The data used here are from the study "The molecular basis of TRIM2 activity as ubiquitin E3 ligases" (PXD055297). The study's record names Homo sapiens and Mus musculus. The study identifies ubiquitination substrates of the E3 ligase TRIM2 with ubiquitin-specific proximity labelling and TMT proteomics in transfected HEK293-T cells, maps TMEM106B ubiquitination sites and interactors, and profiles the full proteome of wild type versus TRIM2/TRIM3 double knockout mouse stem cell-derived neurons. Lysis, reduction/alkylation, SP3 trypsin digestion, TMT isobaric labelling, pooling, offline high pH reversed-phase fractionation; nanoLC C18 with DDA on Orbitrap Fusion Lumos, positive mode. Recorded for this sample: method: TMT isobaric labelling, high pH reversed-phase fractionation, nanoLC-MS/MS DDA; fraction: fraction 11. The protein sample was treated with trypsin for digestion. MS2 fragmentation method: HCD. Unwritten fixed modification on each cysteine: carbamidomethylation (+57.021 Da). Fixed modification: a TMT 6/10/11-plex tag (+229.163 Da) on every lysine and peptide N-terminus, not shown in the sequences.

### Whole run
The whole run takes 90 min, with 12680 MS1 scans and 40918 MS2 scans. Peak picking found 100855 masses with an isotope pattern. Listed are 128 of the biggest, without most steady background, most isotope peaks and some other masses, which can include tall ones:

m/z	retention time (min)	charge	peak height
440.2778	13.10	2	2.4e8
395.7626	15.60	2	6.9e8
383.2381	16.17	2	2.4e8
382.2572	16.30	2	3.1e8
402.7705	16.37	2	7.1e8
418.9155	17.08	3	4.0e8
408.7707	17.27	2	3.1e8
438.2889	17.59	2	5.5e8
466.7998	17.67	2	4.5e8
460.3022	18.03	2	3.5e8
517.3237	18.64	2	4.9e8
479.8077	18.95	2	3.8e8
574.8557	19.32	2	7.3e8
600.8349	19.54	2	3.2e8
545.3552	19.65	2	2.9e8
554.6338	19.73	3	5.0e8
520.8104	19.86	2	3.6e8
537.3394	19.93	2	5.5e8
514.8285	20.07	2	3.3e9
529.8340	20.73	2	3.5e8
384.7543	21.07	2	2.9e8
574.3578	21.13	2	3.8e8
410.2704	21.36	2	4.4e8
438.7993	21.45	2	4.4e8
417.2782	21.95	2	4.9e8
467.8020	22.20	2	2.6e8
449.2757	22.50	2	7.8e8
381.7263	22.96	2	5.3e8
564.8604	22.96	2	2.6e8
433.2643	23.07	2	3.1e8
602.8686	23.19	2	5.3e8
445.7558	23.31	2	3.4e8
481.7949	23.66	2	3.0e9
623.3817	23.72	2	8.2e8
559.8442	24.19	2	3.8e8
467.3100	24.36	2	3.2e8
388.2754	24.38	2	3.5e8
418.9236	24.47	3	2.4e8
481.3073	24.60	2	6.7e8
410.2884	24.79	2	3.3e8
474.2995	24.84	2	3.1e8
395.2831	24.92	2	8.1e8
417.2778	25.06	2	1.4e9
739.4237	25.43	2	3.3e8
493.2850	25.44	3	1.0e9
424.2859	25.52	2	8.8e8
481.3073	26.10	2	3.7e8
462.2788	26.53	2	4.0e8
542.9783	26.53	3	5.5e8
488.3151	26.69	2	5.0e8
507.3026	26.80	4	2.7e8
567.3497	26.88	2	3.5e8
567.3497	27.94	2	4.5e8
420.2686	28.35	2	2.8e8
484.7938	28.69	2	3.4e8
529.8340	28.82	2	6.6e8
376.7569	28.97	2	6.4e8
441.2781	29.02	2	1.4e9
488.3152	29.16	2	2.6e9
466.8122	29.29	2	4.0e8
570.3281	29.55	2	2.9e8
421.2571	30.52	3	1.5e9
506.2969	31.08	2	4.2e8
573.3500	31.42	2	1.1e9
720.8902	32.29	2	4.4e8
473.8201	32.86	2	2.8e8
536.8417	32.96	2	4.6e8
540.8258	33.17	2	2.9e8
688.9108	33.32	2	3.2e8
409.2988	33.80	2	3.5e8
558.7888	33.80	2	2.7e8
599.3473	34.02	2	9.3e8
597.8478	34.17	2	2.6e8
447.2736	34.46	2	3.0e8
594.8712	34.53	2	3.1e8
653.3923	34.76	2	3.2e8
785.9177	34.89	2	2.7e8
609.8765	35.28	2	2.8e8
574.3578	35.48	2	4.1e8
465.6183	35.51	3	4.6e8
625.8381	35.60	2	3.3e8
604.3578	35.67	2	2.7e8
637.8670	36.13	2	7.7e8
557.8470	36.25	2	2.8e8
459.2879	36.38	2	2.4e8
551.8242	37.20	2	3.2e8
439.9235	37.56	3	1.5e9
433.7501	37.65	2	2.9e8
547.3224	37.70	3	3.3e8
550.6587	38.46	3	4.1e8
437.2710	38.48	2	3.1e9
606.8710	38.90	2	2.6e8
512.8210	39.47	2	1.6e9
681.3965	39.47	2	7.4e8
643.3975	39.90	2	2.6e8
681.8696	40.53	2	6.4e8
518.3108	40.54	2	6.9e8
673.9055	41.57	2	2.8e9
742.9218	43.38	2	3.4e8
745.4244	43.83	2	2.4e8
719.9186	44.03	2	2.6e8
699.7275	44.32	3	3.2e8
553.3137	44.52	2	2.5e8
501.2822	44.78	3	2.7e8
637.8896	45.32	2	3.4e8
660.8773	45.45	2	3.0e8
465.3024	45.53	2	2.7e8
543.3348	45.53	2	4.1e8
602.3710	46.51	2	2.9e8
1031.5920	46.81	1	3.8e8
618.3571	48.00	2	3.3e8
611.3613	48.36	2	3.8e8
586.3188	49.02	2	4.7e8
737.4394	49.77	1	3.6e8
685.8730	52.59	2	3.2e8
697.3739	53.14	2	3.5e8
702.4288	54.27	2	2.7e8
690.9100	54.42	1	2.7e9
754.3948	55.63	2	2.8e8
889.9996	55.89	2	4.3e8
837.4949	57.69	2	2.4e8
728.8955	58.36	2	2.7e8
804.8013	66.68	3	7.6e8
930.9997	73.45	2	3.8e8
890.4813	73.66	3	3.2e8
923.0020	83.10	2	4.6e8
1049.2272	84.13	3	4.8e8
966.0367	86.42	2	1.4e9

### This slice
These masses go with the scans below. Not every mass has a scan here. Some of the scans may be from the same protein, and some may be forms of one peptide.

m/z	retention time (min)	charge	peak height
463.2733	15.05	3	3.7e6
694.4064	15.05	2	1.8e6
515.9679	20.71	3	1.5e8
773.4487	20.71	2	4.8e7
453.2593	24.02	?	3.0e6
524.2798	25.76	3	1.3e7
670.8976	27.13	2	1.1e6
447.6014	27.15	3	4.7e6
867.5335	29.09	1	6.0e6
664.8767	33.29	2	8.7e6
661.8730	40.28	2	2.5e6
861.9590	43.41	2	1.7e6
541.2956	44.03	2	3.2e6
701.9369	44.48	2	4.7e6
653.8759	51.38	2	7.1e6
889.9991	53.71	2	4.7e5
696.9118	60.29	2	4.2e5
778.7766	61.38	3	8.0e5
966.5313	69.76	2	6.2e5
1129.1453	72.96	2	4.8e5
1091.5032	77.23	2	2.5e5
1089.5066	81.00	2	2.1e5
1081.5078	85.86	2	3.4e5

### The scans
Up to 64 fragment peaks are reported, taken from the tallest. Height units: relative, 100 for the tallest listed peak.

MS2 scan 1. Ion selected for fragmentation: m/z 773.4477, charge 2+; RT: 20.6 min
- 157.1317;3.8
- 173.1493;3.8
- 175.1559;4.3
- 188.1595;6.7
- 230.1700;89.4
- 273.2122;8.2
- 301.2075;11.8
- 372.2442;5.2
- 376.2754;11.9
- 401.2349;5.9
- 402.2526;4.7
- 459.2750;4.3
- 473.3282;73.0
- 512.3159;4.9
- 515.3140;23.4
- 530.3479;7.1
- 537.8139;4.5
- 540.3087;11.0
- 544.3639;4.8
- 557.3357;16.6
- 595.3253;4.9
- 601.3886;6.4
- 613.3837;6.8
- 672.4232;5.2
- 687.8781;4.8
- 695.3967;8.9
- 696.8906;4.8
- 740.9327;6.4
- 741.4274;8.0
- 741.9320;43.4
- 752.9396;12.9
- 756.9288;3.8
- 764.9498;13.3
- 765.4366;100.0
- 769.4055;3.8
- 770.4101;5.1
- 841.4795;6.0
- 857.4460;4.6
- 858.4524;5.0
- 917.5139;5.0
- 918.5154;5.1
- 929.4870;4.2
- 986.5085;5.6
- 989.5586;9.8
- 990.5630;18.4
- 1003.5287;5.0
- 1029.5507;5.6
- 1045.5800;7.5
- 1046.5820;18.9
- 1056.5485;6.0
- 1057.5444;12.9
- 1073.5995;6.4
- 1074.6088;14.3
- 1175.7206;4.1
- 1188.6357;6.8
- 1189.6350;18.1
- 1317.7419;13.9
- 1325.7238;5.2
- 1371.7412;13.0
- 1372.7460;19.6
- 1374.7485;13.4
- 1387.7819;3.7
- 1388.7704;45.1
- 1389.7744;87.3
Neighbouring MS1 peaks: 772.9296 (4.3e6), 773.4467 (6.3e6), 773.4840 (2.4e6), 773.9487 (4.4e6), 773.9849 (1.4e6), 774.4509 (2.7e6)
Best candidate: GNRPGYAGAPK
Est. probability: 99%
Fragment assignments:
- 230.1700: tag ion
- 376.2754: y1
- 401.2349: b2
- 473.3282: y2
- 540.3087: b3-NH3
- 544.3639: y3
- 557.3357: b3
- 601.3886: y4
- 672.4232: y5
- 857.4460: b6-NH3
- 858.4524: b6-NH3 13C
- 989.5586: y8
- 1056.5485: b9-NH3

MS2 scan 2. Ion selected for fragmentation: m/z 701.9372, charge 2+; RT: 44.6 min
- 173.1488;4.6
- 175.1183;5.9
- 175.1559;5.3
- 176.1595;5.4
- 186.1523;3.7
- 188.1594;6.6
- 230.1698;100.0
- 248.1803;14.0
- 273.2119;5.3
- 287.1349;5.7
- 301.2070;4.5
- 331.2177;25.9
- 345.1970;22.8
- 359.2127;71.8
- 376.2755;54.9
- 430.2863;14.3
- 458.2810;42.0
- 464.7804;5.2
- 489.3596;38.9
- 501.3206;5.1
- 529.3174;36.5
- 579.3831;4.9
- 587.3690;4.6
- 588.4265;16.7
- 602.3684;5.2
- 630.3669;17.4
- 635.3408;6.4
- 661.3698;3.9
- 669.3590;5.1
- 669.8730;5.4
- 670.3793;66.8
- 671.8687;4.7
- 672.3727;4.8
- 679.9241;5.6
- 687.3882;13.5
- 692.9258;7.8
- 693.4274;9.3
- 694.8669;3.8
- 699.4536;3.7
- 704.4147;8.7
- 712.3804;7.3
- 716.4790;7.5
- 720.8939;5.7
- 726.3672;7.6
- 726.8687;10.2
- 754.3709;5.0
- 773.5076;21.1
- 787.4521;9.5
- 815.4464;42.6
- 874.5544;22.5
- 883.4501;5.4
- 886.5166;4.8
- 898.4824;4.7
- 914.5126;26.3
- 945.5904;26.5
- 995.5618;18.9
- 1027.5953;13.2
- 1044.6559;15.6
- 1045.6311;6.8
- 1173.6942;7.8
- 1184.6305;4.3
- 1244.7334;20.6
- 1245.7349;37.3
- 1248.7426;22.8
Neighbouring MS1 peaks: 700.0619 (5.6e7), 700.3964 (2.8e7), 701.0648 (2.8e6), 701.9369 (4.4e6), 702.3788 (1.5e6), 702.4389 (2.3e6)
Best candidate: EVATGQVLK
Est. probability: 99%
Fragment assignments:
- 230.1698: tag ion
- 287.1349: internal TGQ
- 331.2177: a1
- 359.2127: b1
- 376.2755: y1
- 430.2863: a2
- 458.2810: b2
- 489.3596: y2
- 501.3206: a3
- 529.3174: b3
- 588.4265: y3
- 602.3684: a4
- 630.3669: b4
- 687.3882: b5
- 692.9258: p-H2O 2+
- 693.4274: p-NH3 2+
- 699.4536: y4-NH3
- 716.4790: y4
- 773.5076: y5
- 787.4521: a6
- 815.4464: b6
- 874.5544: y6
- 886.5166: a7
- 914.5126: b7
- 945.5904: y7
- 1027.5953: b8
- 1044.6559: y8

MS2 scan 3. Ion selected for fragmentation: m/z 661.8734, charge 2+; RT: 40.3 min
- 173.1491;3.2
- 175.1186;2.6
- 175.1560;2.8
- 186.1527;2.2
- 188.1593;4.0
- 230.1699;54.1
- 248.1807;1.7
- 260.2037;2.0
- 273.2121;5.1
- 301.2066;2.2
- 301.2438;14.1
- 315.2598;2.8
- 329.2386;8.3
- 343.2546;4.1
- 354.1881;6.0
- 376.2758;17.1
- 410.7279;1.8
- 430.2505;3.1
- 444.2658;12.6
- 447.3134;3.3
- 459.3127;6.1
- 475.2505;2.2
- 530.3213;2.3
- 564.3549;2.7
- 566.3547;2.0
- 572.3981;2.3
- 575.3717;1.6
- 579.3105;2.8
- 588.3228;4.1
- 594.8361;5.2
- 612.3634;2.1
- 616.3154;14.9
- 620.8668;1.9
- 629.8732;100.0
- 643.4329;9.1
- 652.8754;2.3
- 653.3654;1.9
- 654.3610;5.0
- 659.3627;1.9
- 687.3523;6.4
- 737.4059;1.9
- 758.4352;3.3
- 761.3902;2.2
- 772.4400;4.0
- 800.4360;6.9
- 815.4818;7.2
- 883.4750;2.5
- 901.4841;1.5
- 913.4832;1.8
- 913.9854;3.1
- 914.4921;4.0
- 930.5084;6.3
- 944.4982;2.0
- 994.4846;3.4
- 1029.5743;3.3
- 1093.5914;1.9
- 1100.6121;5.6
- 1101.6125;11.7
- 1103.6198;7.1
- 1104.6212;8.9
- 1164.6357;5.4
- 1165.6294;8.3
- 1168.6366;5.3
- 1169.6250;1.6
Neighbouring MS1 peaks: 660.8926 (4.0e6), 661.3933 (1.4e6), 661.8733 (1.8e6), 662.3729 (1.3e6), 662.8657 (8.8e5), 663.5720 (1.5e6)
Best candidate: VDGDALM[+15.9949]K
Est. probability: 99%
Fragment assignments:
- 230.1699: tag ion
- 301.2438: a1
- 329.2386: b1
- 376.2758: y1
- 444.2658: b2
- 459.3127: y2-CH4SO
- 572.3981: y3-CH4SO
- 588.3228: a4
- 616.3154: b4
- 629.8732: p-CH4SO 2+
- 643.4329: y4-CH4SO
- 653.3654: p-NH3 2+
- 687.3523: b5
- 772.4400: a6
- 800.4360: b6
- 815.4818: y6-CH4SO
- 883.4750: b7-CH4SO
- 930.5084: y7-CH4SO

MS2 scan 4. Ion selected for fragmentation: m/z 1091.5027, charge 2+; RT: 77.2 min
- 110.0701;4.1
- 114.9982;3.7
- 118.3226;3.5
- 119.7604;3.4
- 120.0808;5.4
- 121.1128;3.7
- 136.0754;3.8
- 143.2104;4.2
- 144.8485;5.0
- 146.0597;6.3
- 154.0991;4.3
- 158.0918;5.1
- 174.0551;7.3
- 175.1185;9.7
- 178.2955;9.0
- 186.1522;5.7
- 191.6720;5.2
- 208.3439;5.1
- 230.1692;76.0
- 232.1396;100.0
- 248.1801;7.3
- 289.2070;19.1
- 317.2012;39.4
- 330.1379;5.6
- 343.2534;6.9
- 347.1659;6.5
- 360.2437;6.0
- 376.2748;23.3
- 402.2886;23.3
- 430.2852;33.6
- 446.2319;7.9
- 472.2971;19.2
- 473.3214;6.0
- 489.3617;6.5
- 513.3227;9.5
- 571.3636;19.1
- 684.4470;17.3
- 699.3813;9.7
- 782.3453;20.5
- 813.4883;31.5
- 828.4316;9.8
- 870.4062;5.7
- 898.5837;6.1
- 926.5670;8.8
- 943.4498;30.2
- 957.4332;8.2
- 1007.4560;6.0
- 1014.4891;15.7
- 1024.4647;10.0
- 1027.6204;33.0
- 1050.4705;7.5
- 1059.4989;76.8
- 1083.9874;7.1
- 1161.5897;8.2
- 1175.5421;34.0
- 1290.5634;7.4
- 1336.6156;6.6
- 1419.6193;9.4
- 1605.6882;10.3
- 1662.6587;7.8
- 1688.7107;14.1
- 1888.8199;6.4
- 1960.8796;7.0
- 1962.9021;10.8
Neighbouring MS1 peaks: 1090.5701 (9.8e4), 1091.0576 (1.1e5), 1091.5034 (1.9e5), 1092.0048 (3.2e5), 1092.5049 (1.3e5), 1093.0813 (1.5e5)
Best candidate: SLM[+15.9949]GEEDAFSAW[+3.9949]YVDGR
Est. probability: 85%
Fragment assignments:
- 120.0808: imm. F
- 136.0754: imm. Y
- 158.0918: y1-NH3
- 175.1185: y1
- 230.1692: tag ion
- 232.1396: y2
- 289.2070: a1
- 317.2012: b1
- 330.1379: y3-NH3
- 347.1659: y3
- 402.2886: a2
- 430.2852: b2
- 446.2319: y4
- 513.3227: b3-CH4SO
- 699.3813: b5-CH4SO
- 782.3453: y6-NH3
- 828.4316: b6-CH4SO
- 870.4062: y7
- 943.4498: b7-CH4SO
- 957.4332: y8
- 1007.4560: b7
- 1014.4891: b8-CH4SO
- 1059.4989: p-CH4SO 2+
- 1175.5421: y10
- 1290.5634: y11
- 1419.6193: y12
- 1605.6882: y14
- 1688.7107: y15-CH4SO

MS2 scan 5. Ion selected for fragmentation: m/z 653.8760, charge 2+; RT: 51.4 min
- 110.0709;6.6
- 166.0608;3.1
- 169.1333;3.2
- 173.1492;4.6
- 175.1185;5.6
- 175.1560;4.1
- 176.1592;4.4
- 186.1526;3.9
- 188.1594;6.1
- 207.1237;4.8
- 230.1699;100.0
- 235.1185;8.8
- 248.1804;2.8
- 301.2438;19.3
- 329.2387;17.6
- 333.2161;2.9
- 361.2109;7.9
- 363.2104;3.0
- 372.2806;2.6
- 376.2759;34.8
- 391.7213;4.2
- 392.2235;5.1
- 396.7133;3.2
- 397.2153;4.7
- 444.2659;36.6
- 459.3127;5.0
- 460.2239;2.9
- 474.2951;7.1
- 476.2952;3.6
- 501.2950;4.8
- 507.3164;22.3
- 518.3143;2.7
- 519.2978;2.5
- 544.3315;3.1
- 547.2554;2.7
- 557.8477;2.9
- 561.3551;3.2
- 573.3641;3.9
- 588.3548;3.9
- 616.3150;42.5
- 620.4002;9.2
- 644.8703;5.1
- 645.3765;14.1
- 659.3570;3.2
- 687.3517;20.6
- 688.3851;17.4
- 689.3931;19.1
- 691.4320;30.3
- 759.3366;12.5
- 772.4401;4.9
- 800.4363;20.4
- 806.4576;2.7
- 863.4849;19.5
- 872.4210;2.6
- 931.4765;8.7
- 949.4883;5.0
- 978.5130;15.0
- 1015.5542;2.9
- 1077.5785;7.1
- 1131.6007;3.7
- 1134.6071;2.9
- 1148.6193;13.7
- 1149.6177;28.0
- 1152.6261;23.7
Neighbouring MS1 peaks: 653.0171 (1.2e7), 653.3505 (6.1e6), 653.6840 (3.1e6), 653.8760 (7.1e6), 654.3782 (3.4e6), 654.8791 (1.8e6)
Compared with scan 3, the neutral mass is about 15.99 Da lighter. Recurring here: scan 3's b1, b2, b4, b5, b6 and y1.
Best candidate: VDGDALMK
Est. probability: 99%
Fragment assignments:
- 230.1699: tag ion
- 301.2438: a1
- 329.2387: b1
- 376.2759: y1
- 444.2659: b2
- 507.3164: y2
- 616.3150: b4
- 620.4002: y3
- 644.8703: p-H2O 2+
- 659.3570: a5
- 687.3517: b5
- 691.4320: y4
- 772.4401: a6
- 800.4363: b6
- 806.4576: y5
- 863.4849: y6
- 931.4765: b7
- 978.5130: y7

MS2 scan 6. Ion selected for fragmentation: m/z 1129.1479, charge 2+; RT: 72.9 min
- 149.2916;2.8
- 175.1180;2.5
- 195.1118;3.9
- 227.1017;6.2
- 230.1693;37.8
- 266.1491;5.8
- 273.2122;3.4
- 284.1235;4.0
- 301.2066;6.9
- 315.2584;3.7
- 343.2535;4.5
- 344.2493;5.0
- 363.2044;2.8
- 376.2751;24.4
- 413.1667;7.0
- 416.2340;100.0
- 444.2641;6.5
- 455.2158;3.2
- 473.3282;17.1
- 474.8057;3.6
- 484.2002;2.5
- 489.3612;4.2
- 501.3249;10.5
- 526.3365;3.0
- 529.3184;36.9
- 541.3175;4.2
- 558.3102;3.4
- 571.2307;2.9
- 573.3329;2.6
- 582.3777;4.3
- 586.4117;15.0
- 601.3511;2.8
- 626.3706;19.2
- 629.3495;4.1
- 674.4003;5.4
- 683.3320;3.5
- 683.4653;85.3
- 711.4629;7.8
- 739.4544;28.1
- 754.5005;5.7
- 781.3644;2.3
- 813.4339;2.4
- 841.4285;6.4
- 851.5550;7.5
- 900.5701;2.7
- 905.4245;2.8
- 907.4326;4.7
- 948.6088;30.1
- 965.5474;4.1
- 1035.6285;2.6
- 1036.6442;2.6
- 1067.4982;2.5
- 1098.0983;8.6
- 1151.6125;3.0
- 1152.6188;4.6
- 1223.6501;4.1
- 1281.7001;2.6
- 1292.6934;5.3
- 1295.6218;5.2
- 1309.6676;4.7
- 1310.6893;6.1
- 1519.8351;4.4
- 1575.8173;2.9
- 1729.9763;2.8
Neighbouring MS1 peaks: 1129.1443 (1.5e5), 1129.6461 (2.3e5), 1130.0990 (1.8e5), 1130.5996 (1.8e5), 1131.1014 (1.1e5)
Best candidate: ADIPLPEGEASPPAPPLK
Est. probability: 99%
Fragment assignments:
- 195.1118: internal PP
- 227.1017: internal PE
- 230.1693: tag ion
- 266.1491: internal PPA
- 273.2122: a1
- 284.1235: internal PEG
- 301.2066: b1
- 363.2044: internal PPAP
- 376.2751: y1
- 413.1667: internal PEGE
- 416.2340: b2
- 484.2002: internal PEGEA
- 489.3612: y2
- 501.3249: a3
- 529.3184: b3
- 586.4117: y3
- 626.3706: b4
- 683.4653: y4
- 711.4629: a5
- 739.4544: b5
- 754.5005: y5
- 851.5550: y6
- 948.6088: y7
- 965.5474: b7
- 1151.6125: b9

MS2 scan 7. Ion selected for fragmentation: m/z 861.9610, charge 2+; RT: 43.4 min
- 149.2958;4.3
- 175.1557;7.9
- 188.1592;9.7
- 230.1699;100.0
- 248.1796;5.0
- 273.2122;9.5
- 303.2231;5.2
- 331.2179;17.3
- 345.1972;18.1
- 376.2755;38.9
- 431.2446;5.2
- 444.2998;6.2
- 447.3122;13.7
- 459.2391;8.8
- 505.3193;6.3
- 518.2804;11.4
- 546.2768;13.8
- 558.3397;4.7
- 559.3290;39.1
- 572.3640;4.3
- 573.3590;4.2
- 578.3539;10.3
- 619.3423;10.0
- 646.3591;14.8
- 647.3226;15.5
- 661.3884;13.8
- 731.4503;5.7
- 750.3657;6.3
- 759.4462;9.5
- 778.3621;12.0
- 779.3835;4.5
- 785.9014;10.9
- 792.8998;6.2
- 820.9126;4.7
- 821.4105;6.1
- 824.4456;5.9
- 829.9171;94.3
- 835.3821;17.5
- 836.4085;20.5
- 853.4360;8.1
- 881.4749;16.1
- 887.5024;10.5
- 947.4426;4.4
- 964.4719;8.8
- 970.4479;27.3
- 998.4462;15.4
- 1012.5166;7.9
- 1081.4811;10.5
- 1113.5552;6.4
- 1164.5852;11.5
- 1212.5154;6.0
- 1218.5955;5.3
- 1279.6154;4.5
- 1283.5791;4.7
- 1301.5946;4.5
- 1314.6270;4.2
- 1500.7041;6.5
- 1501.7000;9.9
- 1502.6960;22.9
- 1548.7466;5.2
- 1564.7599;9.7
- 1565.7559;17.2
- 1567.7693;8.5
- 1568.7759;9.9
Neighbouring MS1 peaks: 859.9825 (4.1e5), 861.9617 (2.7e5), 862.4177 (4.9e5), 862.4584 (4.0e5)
Best candidate: TLDSLQGCNEK
Est. probability: 99%
Fragment assignments:
- 230.1699: tag ion
- 303.2231: a1
- 331.2179: b1
- 376.2755: y1
- 444.2998: b2
- 505.3193: y2
- 559.3290: b3
- 646.3591: b4
- 731.4503: a5
- 759.4462: b5
- 779.3835: y4
- 836.4085: y5
- 853.4360: p-NH3 2+
- 887.5024: b6
- 947.4426: y6-NH3
- 964.4719: y6
- 1164.5852: y8
- 1218.5955: b9
- 1279.6154: y9
Probable co-eluting peptide: DNSTMGYM[+15.9949]MAK, 2+, precursor 861.92. Ions: y2 447.3122, b2 459.2391, y3 578.3539, b4 647.3226, b5 778.3621, b6 835.3821, b7 998.4462

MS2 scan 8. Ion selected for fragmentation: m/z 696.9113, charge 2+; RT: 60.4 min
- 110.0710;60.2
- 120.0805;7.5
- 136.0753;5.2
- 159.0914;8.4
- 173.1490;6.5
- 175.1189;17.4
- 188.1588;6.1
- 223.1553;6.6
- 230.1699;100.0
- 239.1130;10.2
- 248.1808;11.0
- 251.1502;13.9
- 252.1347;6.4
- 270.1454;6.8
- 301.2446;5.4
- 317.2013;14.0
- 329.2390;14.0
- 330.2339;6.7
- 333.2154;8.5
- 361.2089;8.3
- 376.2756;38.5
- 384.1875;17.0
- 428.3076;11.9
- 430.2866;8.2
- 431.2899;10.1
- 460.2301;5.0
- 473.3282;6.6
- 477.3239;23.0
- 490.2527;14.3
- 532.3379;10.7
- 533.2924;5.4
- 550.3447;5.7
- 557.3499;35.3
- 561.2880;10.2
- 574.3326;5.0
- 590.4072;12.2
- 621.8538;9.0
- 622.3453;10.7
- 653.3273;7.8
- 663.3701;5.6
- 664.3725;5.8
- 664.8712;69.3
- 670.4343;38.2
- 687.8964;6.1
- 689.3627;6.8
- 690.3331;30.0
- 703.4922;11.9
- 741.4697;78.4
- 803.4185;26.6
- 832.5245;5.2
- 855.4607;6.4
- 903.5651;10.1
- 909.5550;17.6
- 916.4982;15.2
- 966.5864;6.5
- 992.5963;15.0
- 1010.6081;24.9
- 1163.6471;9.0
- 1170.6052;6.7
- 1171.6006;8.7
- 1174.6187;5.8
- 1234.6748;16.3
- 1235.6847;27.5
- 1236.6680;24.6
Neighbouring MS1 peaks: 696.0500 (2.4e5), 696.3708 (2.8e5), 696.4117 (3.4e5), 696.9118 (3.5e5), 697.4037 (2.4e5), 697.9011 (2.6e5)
Best candidate: MEAELITK
Est. probability: 99%
Fragment assignments:
- 230.1699: tag ion
- 333.2154: a1
- 361.2089: b1
- 376.2756: y1
- 477.3239: y2
- 490.2527: b2
- 533.2924: a3
- 561.2880: b3
- 590.4072: y3
- 687.8964: p-H2O 2+
- 690.3331: b4
- 703.4922: y4
- 803.4185: b5
- 832.5245: y5
- 903.5651: y6
- 916.4982: b6

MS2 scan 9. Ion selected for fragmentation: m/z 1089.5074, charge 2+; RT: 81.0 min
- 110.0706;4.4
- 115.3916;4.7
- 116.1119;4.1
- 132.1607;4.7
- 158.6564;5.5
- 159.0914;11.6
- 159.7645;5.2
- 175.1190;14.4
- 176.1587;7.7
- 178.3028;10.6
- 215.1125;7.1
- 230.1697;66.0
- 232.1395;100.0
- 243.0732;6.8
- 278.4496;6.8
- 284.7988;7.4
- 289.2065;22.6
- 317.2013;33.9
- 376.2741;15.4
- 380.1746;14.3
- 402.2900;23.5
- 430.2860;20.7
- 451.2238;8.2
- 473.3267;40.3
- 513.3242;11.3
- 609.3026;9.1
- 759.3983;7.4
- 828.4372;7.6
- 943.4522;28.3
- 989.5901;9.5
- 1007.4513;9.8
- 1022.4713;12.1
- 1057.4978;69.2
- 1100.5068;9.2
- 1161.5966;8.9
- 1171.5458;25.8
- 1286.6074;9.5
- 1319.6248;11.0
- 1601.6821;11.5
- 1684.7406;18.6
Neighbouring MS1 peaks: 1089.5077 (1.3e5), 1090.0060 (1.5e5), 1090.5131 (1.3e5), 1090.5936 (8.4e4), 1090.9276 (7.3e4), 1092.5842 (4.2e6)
Against scan 4, the neutral mass is about 3.99 Da lighter. Recurring here: scan 4's b1, b2, b7, y1 and y2. Moved by the same mass: scan 4's y10 to 1171.5458, y14 to 1601.6821.
Best candidate: SLM[+15.9949]GEEDAFSAWYVDGR
Est. probability: 99%
Fragment assignments:
- 159.0914: imm. W
- 175.1190: y1
- 215.1125: y2-NH3
- 230.1697: tag ion
- 232.1395: y2
- 289.2065: a1
- 317.2013: b1
- 402.2900: a2
- 430.2860: b2
- 513.3242: b3-CH4SO
- 609.3026: y5
- 943.4522: b7-CH4SO
- 1007.4513: b7
- 1057.4978: p-CH4SO 2+
- 1100.5068: y9
- 1171.5458: y10
- 1319.6248: b11-CH4SO
- 1601.6821: y14

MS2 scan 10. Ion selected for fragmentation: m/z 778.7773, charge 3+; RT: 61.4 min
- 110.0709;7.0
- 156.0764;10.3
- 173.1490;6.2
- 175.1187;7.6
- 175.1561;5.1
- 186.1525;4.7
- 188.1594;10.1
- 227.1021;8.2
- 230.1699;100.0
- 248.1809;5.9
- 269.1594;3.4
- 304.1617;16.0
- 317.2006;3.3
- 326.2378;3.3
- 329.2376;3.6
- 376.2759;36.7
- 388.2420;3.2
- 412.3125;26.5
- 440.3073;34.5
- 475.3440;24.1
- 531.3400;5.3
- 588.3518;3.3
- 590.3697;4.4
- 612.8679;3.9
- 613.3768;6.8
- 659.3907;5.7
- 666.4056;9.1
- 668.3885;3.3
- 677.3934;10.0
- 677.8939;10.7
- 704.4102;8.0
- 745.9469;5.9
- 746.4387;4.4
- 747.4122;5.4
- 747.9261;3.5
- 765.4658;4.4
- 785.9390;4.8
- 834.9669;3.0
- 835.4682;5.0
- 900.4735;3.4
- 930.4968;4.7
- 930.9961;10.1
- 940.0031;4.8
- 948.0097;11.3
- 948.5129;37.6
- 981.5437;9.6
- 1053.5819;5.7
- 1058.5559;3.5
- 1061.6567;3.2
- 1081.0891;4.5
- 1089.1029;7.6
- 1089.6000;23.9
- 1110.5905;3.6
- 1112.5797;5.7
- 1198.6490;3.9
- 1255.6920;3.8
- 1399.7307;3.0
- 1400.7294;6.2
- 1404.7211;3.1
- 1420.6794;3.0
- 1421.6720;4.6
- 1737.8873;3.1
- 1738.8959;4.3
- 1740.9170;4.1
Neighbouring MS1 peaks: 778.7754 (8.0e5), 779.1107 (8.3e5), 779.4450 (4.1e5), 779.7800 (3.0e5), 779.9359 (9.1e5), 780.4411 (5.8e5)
Best candidate: PLPEVTDEYKNDVK
Est. probability: 99%
Fragment assignments:
- 230.1699: tag ion
- 376.2759: y1
- 412.3125: a2
- 440.3073: b2
- 475.3440: y2
- 531.3400: y5 2+
- 590.3697: y3
- 612.8679: y6 2+
- 666.4056: b4
- 668.3885: y7-H2O 2+
- 677.3934: y7 2+
- 677.8939: y7 2+ 13C
- 704.4102: y4
- 765.4658: b5
- 834.9669: y10 2+
- 835.4682: y10 2+ 13C
- 930.4968: b12 2+
- 930.9961: b12 2+ 13C
- 948.0097: y12 2+
- 981.5437: b7
- 1061.6567: y5
- 1110.5905: b8

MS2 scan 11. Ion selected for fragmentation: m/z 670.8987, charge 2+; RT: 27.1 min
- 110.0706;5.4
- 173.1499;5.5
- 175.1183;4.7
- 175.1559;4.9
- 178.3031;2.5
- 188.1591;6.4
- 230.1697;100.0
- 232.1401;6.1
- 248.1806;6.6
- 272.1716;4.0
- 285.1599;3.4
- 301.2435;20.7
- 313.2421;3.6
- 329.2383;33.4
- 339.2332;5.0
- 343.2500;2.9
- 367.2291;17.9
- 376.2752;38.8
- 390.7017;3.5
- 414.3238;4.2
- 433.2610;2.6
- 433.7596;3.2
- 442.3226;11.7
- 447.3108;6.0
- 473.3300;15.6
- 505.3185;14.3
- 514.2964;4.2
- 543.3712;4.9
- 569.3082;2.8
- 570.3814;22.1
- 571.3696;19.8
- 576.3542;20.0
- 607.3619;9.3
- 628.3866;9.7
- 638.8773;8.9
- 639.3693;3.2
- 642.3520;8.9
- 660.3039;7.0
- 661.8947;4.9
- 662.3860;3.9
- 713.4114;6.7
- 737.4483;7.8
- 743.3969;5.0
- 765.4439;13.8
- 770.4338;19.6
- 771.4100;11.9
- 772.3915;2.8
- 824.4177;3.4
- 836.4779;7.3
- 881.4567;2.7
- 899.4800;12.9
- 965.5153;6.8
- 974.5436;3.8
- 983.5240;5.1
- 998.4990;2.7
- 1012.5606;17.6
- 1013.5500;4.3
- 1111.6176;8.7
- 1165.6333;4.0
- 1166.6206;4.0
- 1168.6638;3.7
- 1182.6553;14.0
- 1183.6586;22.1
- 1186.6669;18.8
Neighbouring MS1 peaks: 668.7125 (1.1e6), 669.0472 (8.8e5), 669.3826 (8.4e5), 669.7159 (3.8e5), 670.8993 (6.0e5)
Best candidate: VLEGHAEK
Est. probability: 99%
Fragment assignments:
- 110.0706: imm. H
- 230.1697: tag ion
- 301.2435: a1
- 329.2383: b1
- 376.2752: y1
- 414.3238: a2
- 442.3226: b2
- 505.3185: y2
- 543.3712: a3
- 571.3696: b3
- 576.3542: y3
- 628.3866: b4
- 661.8947: p-H2O 2+
- 662.3860: p-NH3 2+
- 713.4114: y4
- 737.4483: a5
- 765.4439: b5
- 770.4338: y5
- 836.4779: b6
- 899.4800: y6
- 965.5153: b7
- 1012.5606: y7

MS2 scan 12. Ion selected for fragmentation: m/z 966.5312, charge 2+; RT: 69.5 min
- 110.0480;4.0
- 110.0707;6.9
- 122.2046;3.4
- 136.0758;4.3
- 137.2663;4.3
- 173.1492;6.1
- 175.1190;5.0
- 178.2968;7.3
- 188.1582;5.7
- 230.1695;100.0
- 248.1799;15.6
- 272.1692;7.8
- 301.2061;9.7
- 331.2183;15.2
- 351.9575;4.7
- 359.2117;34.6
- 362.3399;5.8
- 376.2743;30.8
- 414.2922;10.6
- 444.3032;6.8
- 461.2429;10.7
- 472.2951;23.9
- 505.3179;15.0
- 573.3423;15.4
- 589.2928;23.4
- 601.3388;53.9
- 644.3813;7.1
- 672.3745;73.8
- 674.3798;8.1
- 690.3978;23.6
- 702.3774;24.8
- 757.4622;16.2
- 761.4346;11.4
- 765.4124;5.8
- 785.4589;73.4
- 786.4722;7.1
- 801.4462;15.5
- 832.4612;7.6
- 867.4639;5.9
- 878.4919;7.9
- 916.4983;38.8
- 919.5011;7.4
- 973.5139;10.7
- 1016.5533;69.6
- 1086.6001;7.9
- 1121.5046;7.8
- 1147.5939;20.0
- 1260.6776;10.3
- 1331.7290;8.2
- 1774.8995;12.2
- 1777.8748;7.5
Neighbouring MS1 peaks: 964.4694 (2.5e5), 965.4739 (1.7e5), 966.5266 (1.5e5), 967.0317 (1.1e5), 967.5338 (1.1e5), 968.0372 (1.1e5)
Best candidate: ELEALMPSAAGQEK
Est. probability: 99%
Fragment assignments:
- 230.1695: tag ion
- 331.2183: a1
- 359.2117: b1
- 376.2743: y1
- 444.3032: a2
- 472.2951: b2
- 505.3179: y2
- 573.3423: a3
- 601.3388: b3
- 644.3813: a4
- 672.3745: b4
- 690.3978: y4
- 757.4622: a5
- 761.4346: y5
- 785.4589: b5
- 916.4983: b6
- 919.5011: y7
- 1016.5533: y8
- 1147.5939: y9
- 1260.6776: y10

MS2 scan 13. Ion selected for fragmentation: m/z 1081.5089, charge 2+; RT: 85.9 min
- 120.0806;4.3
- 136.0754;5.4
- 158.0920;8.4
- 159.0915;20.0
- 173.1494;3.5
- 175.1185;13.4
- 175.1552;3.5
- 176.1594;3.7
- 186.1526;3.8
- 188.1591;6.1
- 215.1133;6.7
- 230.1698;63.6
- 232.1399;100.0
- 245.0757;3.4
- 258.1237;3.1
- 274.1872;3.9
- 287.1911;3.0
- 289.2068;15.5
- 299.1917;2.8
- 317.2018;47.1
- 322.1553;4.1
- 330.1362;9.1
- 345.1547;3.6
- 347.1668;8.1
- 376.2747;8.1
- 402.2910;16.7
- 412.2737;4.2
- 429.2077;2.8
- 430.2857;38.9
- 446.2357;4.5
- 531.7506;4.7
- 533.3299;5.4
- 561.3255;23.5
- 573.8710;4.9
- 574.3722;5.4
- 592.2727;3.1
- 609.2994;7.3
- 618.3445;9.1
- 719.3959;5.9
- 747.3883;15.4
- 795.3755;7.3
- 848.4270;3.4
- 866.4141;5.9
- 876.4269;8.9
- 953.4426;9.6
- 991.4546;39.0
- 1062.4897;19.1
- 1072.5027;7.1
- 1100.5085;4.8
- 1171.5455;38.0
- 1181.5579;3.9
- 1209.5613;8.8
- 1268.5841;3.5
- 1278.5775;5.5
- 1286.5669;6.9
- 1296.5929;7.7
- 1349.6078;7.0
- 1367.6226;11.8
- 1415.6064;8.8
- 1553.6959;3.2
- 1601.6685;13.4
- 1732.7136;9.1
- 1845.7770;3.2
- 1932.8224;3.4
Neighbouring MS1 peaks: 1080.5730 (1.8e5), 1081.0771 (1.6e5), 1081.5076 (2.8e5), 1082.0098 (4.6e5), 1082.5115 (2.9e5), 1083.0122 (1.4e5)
Against scan 9, this peptide measures about 16.00 Da lighter. Shared peaks include that scan's b1, b2, y1, y2, y5, y9, y10 and y14. Moved by the same mass: scan 9's b7 to 991.4546.
Best candidate: SLMGEEDAFSAWYVDGR
Est. probability: 99%
Fragment assignments:
- 120.0806: imm. F
- 136.0754: imm. Y
- 158.0920: y1-NH3
- 159.0915: imm. W
- 175.1185: y1
- 215.1133: y2-NH3
- 230.1698: tag ion
- 232.1399: y2
- 245.0757: internal ED
- 258.1237: internal AW
- 289.2068: a1
- 317.2018: b1
- 330.1362: y3-NH3
- 345.1547: internal SAW
- 347.1668: y3
- 402.2910: a2
- 412.2737: b2-H2O
- 429.2077: y4-NH3
- 430.2857: b2
- 446.2357: y4
- 533.3299: a3
- 561.3255: b3
- 592.2727: y5-NH3
- 609.2994: y5
- 618.3445: b4
- 719.3959: a5
- 747.3883: b5
- 795.3755: y6
- 866.4141: y7
- 876.4269: b6
- 953.4426: y8
- 991.4546: b7
- 1062.4897: b8
- 1072.5027: p-H2O 2+
- 1100.5085: y9
- 1171.5455: y10
- 1181.5579: a9
- 1209.5613: b9
- 1268.5841: y11-H2O
- 1278.5775: b10-H2O
- 1286.5669: y11
- 1296.5929: b10
- 1349.6078: b11-H2O
- 1367.6226: b11
- 1415.6064: y12
- 1553.6959: b12
- 1601.6685: y14
- 1732.7136: y15
- 1845.7770: y16

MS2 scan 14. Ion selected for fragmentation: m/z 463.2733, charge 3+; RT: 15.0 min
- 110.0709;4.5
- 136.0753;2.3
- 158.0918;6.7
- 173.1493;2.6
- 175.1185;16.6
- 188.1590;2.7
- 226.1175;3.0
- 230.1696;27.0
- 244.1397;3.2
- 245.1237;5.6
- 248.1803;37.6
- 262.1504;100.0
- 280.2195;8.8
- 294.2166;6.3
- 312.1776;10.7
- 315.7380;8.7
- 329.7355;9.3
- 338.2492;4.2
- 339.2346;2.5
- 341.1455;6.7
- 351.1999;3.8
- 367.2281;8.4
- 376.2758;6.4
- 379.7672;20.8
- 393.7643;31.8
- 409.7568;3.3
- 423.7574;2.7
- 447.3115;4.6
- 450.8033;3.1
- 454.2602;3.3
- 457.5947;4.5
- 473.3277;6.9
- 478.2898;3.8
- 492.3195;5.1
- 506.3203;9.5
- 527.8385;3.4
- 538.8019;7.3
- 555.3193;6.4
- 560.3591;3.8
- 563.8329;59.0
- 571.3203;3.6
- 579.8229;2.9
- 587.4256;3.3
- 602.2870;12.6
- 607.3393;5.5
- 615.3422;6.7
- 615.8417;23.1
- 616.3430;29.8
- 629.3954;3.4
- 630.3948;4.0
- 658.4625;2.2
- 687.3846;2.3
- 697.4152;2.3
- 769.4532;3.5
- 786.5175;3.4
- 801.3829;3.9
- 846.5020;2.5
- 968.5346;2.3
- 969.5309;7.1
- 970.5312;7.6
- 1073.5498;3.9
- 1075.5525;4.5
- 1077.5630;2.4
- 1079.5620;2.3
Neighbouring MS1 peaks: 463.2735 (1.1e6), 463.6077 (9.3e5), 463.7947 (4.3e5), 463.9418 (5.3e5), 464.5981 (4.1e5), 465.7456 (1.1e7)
Best candidate: KAQPQDSR
Est. probability: 99%
Fragment assignments:
- 158.0918: y1-NH3
- 175.1185: y1
- 226.1175: internal QP
- 230.1696: tag ion
- 244.1397: y2-H2O
- 245.1237: y2-NH3
- 262.1504: y2
- 294.2166: b1 2+
- 329.7355: b2 2+
- 341.1455: internal PQD
- 393.7643: b3 2+
- 457.5947: p-NH3 3+
- 506.3203: b5 2+
- 555.3193: b6-NH3 2+
- 563.8329: b6 2+
- 587.4256: b1
- 602.2870: y5
- 658.4625: b2
- 786.5175: b3
- 801.3829: y7

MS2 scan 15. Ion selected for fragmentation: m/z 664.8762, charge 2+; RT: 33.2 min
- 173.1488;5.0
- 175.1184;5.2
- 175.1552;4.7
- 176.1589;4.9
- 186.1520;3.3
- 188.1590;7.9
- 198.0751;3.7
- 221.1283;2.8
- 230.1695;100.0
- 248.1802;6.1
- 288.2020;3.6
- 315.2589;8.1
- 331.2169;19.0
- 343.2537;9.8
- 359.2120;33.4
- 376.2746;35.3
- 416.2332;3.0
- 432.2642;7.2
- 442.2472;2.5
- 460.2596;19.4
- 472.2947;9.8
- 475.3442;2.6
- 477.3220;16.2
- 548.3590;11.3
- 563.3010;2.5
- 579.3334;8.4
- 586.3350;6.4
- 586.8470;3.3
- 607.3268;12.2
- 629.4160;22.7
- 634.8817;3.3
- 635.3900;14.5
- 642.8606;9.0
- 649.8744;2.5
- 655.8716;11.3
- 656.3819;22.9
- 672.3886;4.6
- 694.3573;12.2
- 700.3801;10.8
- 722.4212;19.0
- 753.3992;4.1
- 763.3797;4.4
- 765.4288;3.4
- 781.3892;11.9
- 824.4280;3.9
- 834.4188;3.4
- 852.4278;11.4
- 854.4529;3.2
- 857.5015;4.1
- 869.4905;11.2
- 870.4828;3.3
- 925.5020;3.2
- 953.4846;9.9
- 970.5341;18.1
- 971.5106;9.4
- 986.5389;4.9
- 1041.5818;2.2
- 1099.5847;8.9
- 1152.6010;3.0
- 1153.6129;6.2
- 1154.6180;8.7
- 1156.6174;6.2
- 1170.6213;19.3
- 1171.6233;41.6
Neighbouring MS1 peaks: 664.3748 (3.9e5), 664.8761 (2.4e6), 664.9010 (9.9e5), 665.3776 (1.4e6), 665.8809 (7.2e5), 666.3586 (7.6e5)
Best candidate: ETFSSATK
Est. probability: 99%
Fragment assignments:
- 230.1695: tag ion
- 331.2169: a1
- 359.2120: b1
- 376.2746: y1
- 432.2642: a2
- 442.2472: b2-H2O
- 460.2596: b2
- 477.3220: y2
- 548.3590: y3
- 579.3334: a3
- 607.3268: b3
- 635.3900: y4
- 655.8716: p-H2O 2+
- 694.3573: b4
- 722.4212: y5
- 753.3992: a5
- 763.3797: b5-H2O
- 781.3892: b5
- 824.4280: a6
- 834.4188: b6-H2O
- 852.4278: b6
- 869.4905: y6
- 970.5341: y7

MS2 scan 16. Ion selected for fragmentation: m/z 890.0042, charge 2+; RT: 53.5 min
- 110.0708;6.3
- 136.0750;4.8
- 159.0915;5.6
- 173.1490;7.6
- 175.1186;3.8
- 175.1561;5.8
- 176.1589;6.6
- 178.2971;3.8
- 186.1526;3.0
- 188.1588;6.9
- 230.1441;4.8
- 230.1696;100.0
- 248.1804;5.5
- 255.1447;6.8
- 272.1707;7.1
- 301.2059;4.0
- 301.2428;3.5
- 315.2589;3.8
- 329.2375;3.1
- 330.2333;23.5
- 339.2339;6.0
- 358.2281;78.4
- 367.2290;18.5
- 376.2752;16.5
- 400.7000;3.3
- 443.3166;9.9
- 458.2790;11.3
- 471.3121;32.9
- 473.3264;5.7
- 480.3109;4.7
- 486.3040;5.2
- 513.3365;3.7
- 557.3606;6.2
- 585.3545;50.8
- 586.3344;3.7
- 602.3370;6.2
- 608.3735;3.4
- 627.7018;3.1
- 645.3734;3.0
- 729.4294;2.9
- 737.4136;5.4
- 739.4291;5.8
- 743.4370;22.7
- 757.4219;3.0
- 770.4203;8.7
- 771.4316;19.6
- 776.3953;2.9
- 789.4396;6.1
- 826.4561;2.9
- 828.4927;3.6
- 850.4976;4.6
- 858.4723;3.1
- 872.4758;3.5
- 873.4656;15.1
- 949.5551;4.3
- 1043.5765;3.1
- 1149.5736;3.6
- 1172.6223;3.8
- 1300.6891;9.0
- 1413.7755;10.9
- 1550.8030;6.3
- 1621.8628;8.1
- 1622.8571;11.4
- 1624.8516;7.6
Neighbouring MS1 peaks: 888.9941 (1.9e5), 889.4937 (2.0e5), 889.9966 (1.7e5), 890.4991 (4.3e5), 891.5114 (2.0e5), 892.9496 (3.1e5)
Best candidate: HLQELVSQETLPR
Est. probability: 90%
Fragment assignments:
- 110.0708: imm. H
- 175.1186: y1
- 230.1696: tag ion
- 255.1447: y2-NH3
- 272.1707: y2
- 339.2339: a1
- 367.2290: b1
- 480.3109: b2
- 486.3040: y4
- 608.3735: b3
- 737.4136: b4
- 850.4976: b5
- 949.5551: b6

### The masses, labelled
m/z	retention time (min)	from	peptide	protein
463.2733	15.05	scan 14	KAQPQDSR	Sf3b2
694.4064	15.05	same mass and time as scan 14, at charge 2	KAQPQDSR	Sf3b2
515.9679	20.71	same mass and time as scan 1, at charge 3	GNRPGYAGAPK	Ssb
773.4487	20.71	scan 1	GNRPGYAGAPK	Ssb
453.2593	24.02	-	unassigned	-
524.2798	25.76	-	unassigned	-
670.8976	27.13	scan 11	VLEGHAEK	Ssb
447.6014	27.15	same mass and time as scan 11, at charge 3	VLEGHAEK	Ssb
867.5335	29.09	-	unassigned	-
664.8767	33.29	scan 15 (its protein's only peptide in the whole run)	ETFSSATK	Xxylt1 (rests on one peptide)
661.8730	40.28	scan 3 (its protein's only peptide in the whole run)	VDGDALM[+15.9949]K	Llph (rests on one peptide)
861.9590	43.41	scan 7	TLDSLQGCNEK	Astn1
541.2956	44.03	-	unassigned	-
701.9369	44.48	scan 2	EVATGQVLK	Astn1
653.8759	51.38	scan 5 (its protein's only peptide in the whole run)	VDGDALMK	Llph (rests on one peptide)
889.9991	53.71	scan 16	HLQELVSQETLPR	Nelfb
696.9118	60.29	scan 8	MEAELITK	Nelfb
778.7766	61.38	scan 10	PLPEVTDEYKNDVK	Ssb
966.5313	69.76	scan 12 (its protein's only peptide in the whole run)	ELEALMPSAAGQEK	Dhx8 (rests on one peptide)
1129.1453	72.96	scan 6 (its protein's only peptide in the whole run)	ADIPLPEGEASPPAPPLK	Atp6v0a2 (rests on one peptide)
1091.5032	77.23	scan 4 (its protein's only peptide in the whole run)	SLM[+15.9949]GEEDAFSAW[+3.9949]YVDGR	Slc38a1 (rests on one peptide)
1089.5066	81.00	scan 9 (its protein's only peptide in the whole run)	SLM[+15.9949]GEEDAFSAWYVDGR	Slc38a1 (rests on one peptide)
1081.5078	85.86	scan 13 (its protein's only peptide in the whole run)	SLMGEEDAFSAWYVDGR	Slc38a1 (rests on one peptide)

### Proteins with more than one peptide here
- Scans 1, 10 and 11: 3 peptides of Lupus La protein homolog (Ssb, P32067). These scans cover residues 96-109, 304-311 and 357-367 of its 415 residues.
- Scans 2 and 7: 2 peptides of Astrotactin-1 (Astn1, Q61137). These scans cover residues 271-281 and 746-754 of its 1302 residues.
- Scans 8 and 16: 2 peptides of Negative elongation factor B (Nelfb, Q8C4Y3). These scans cover residues 321-333 and 365-372 of its 580 residues.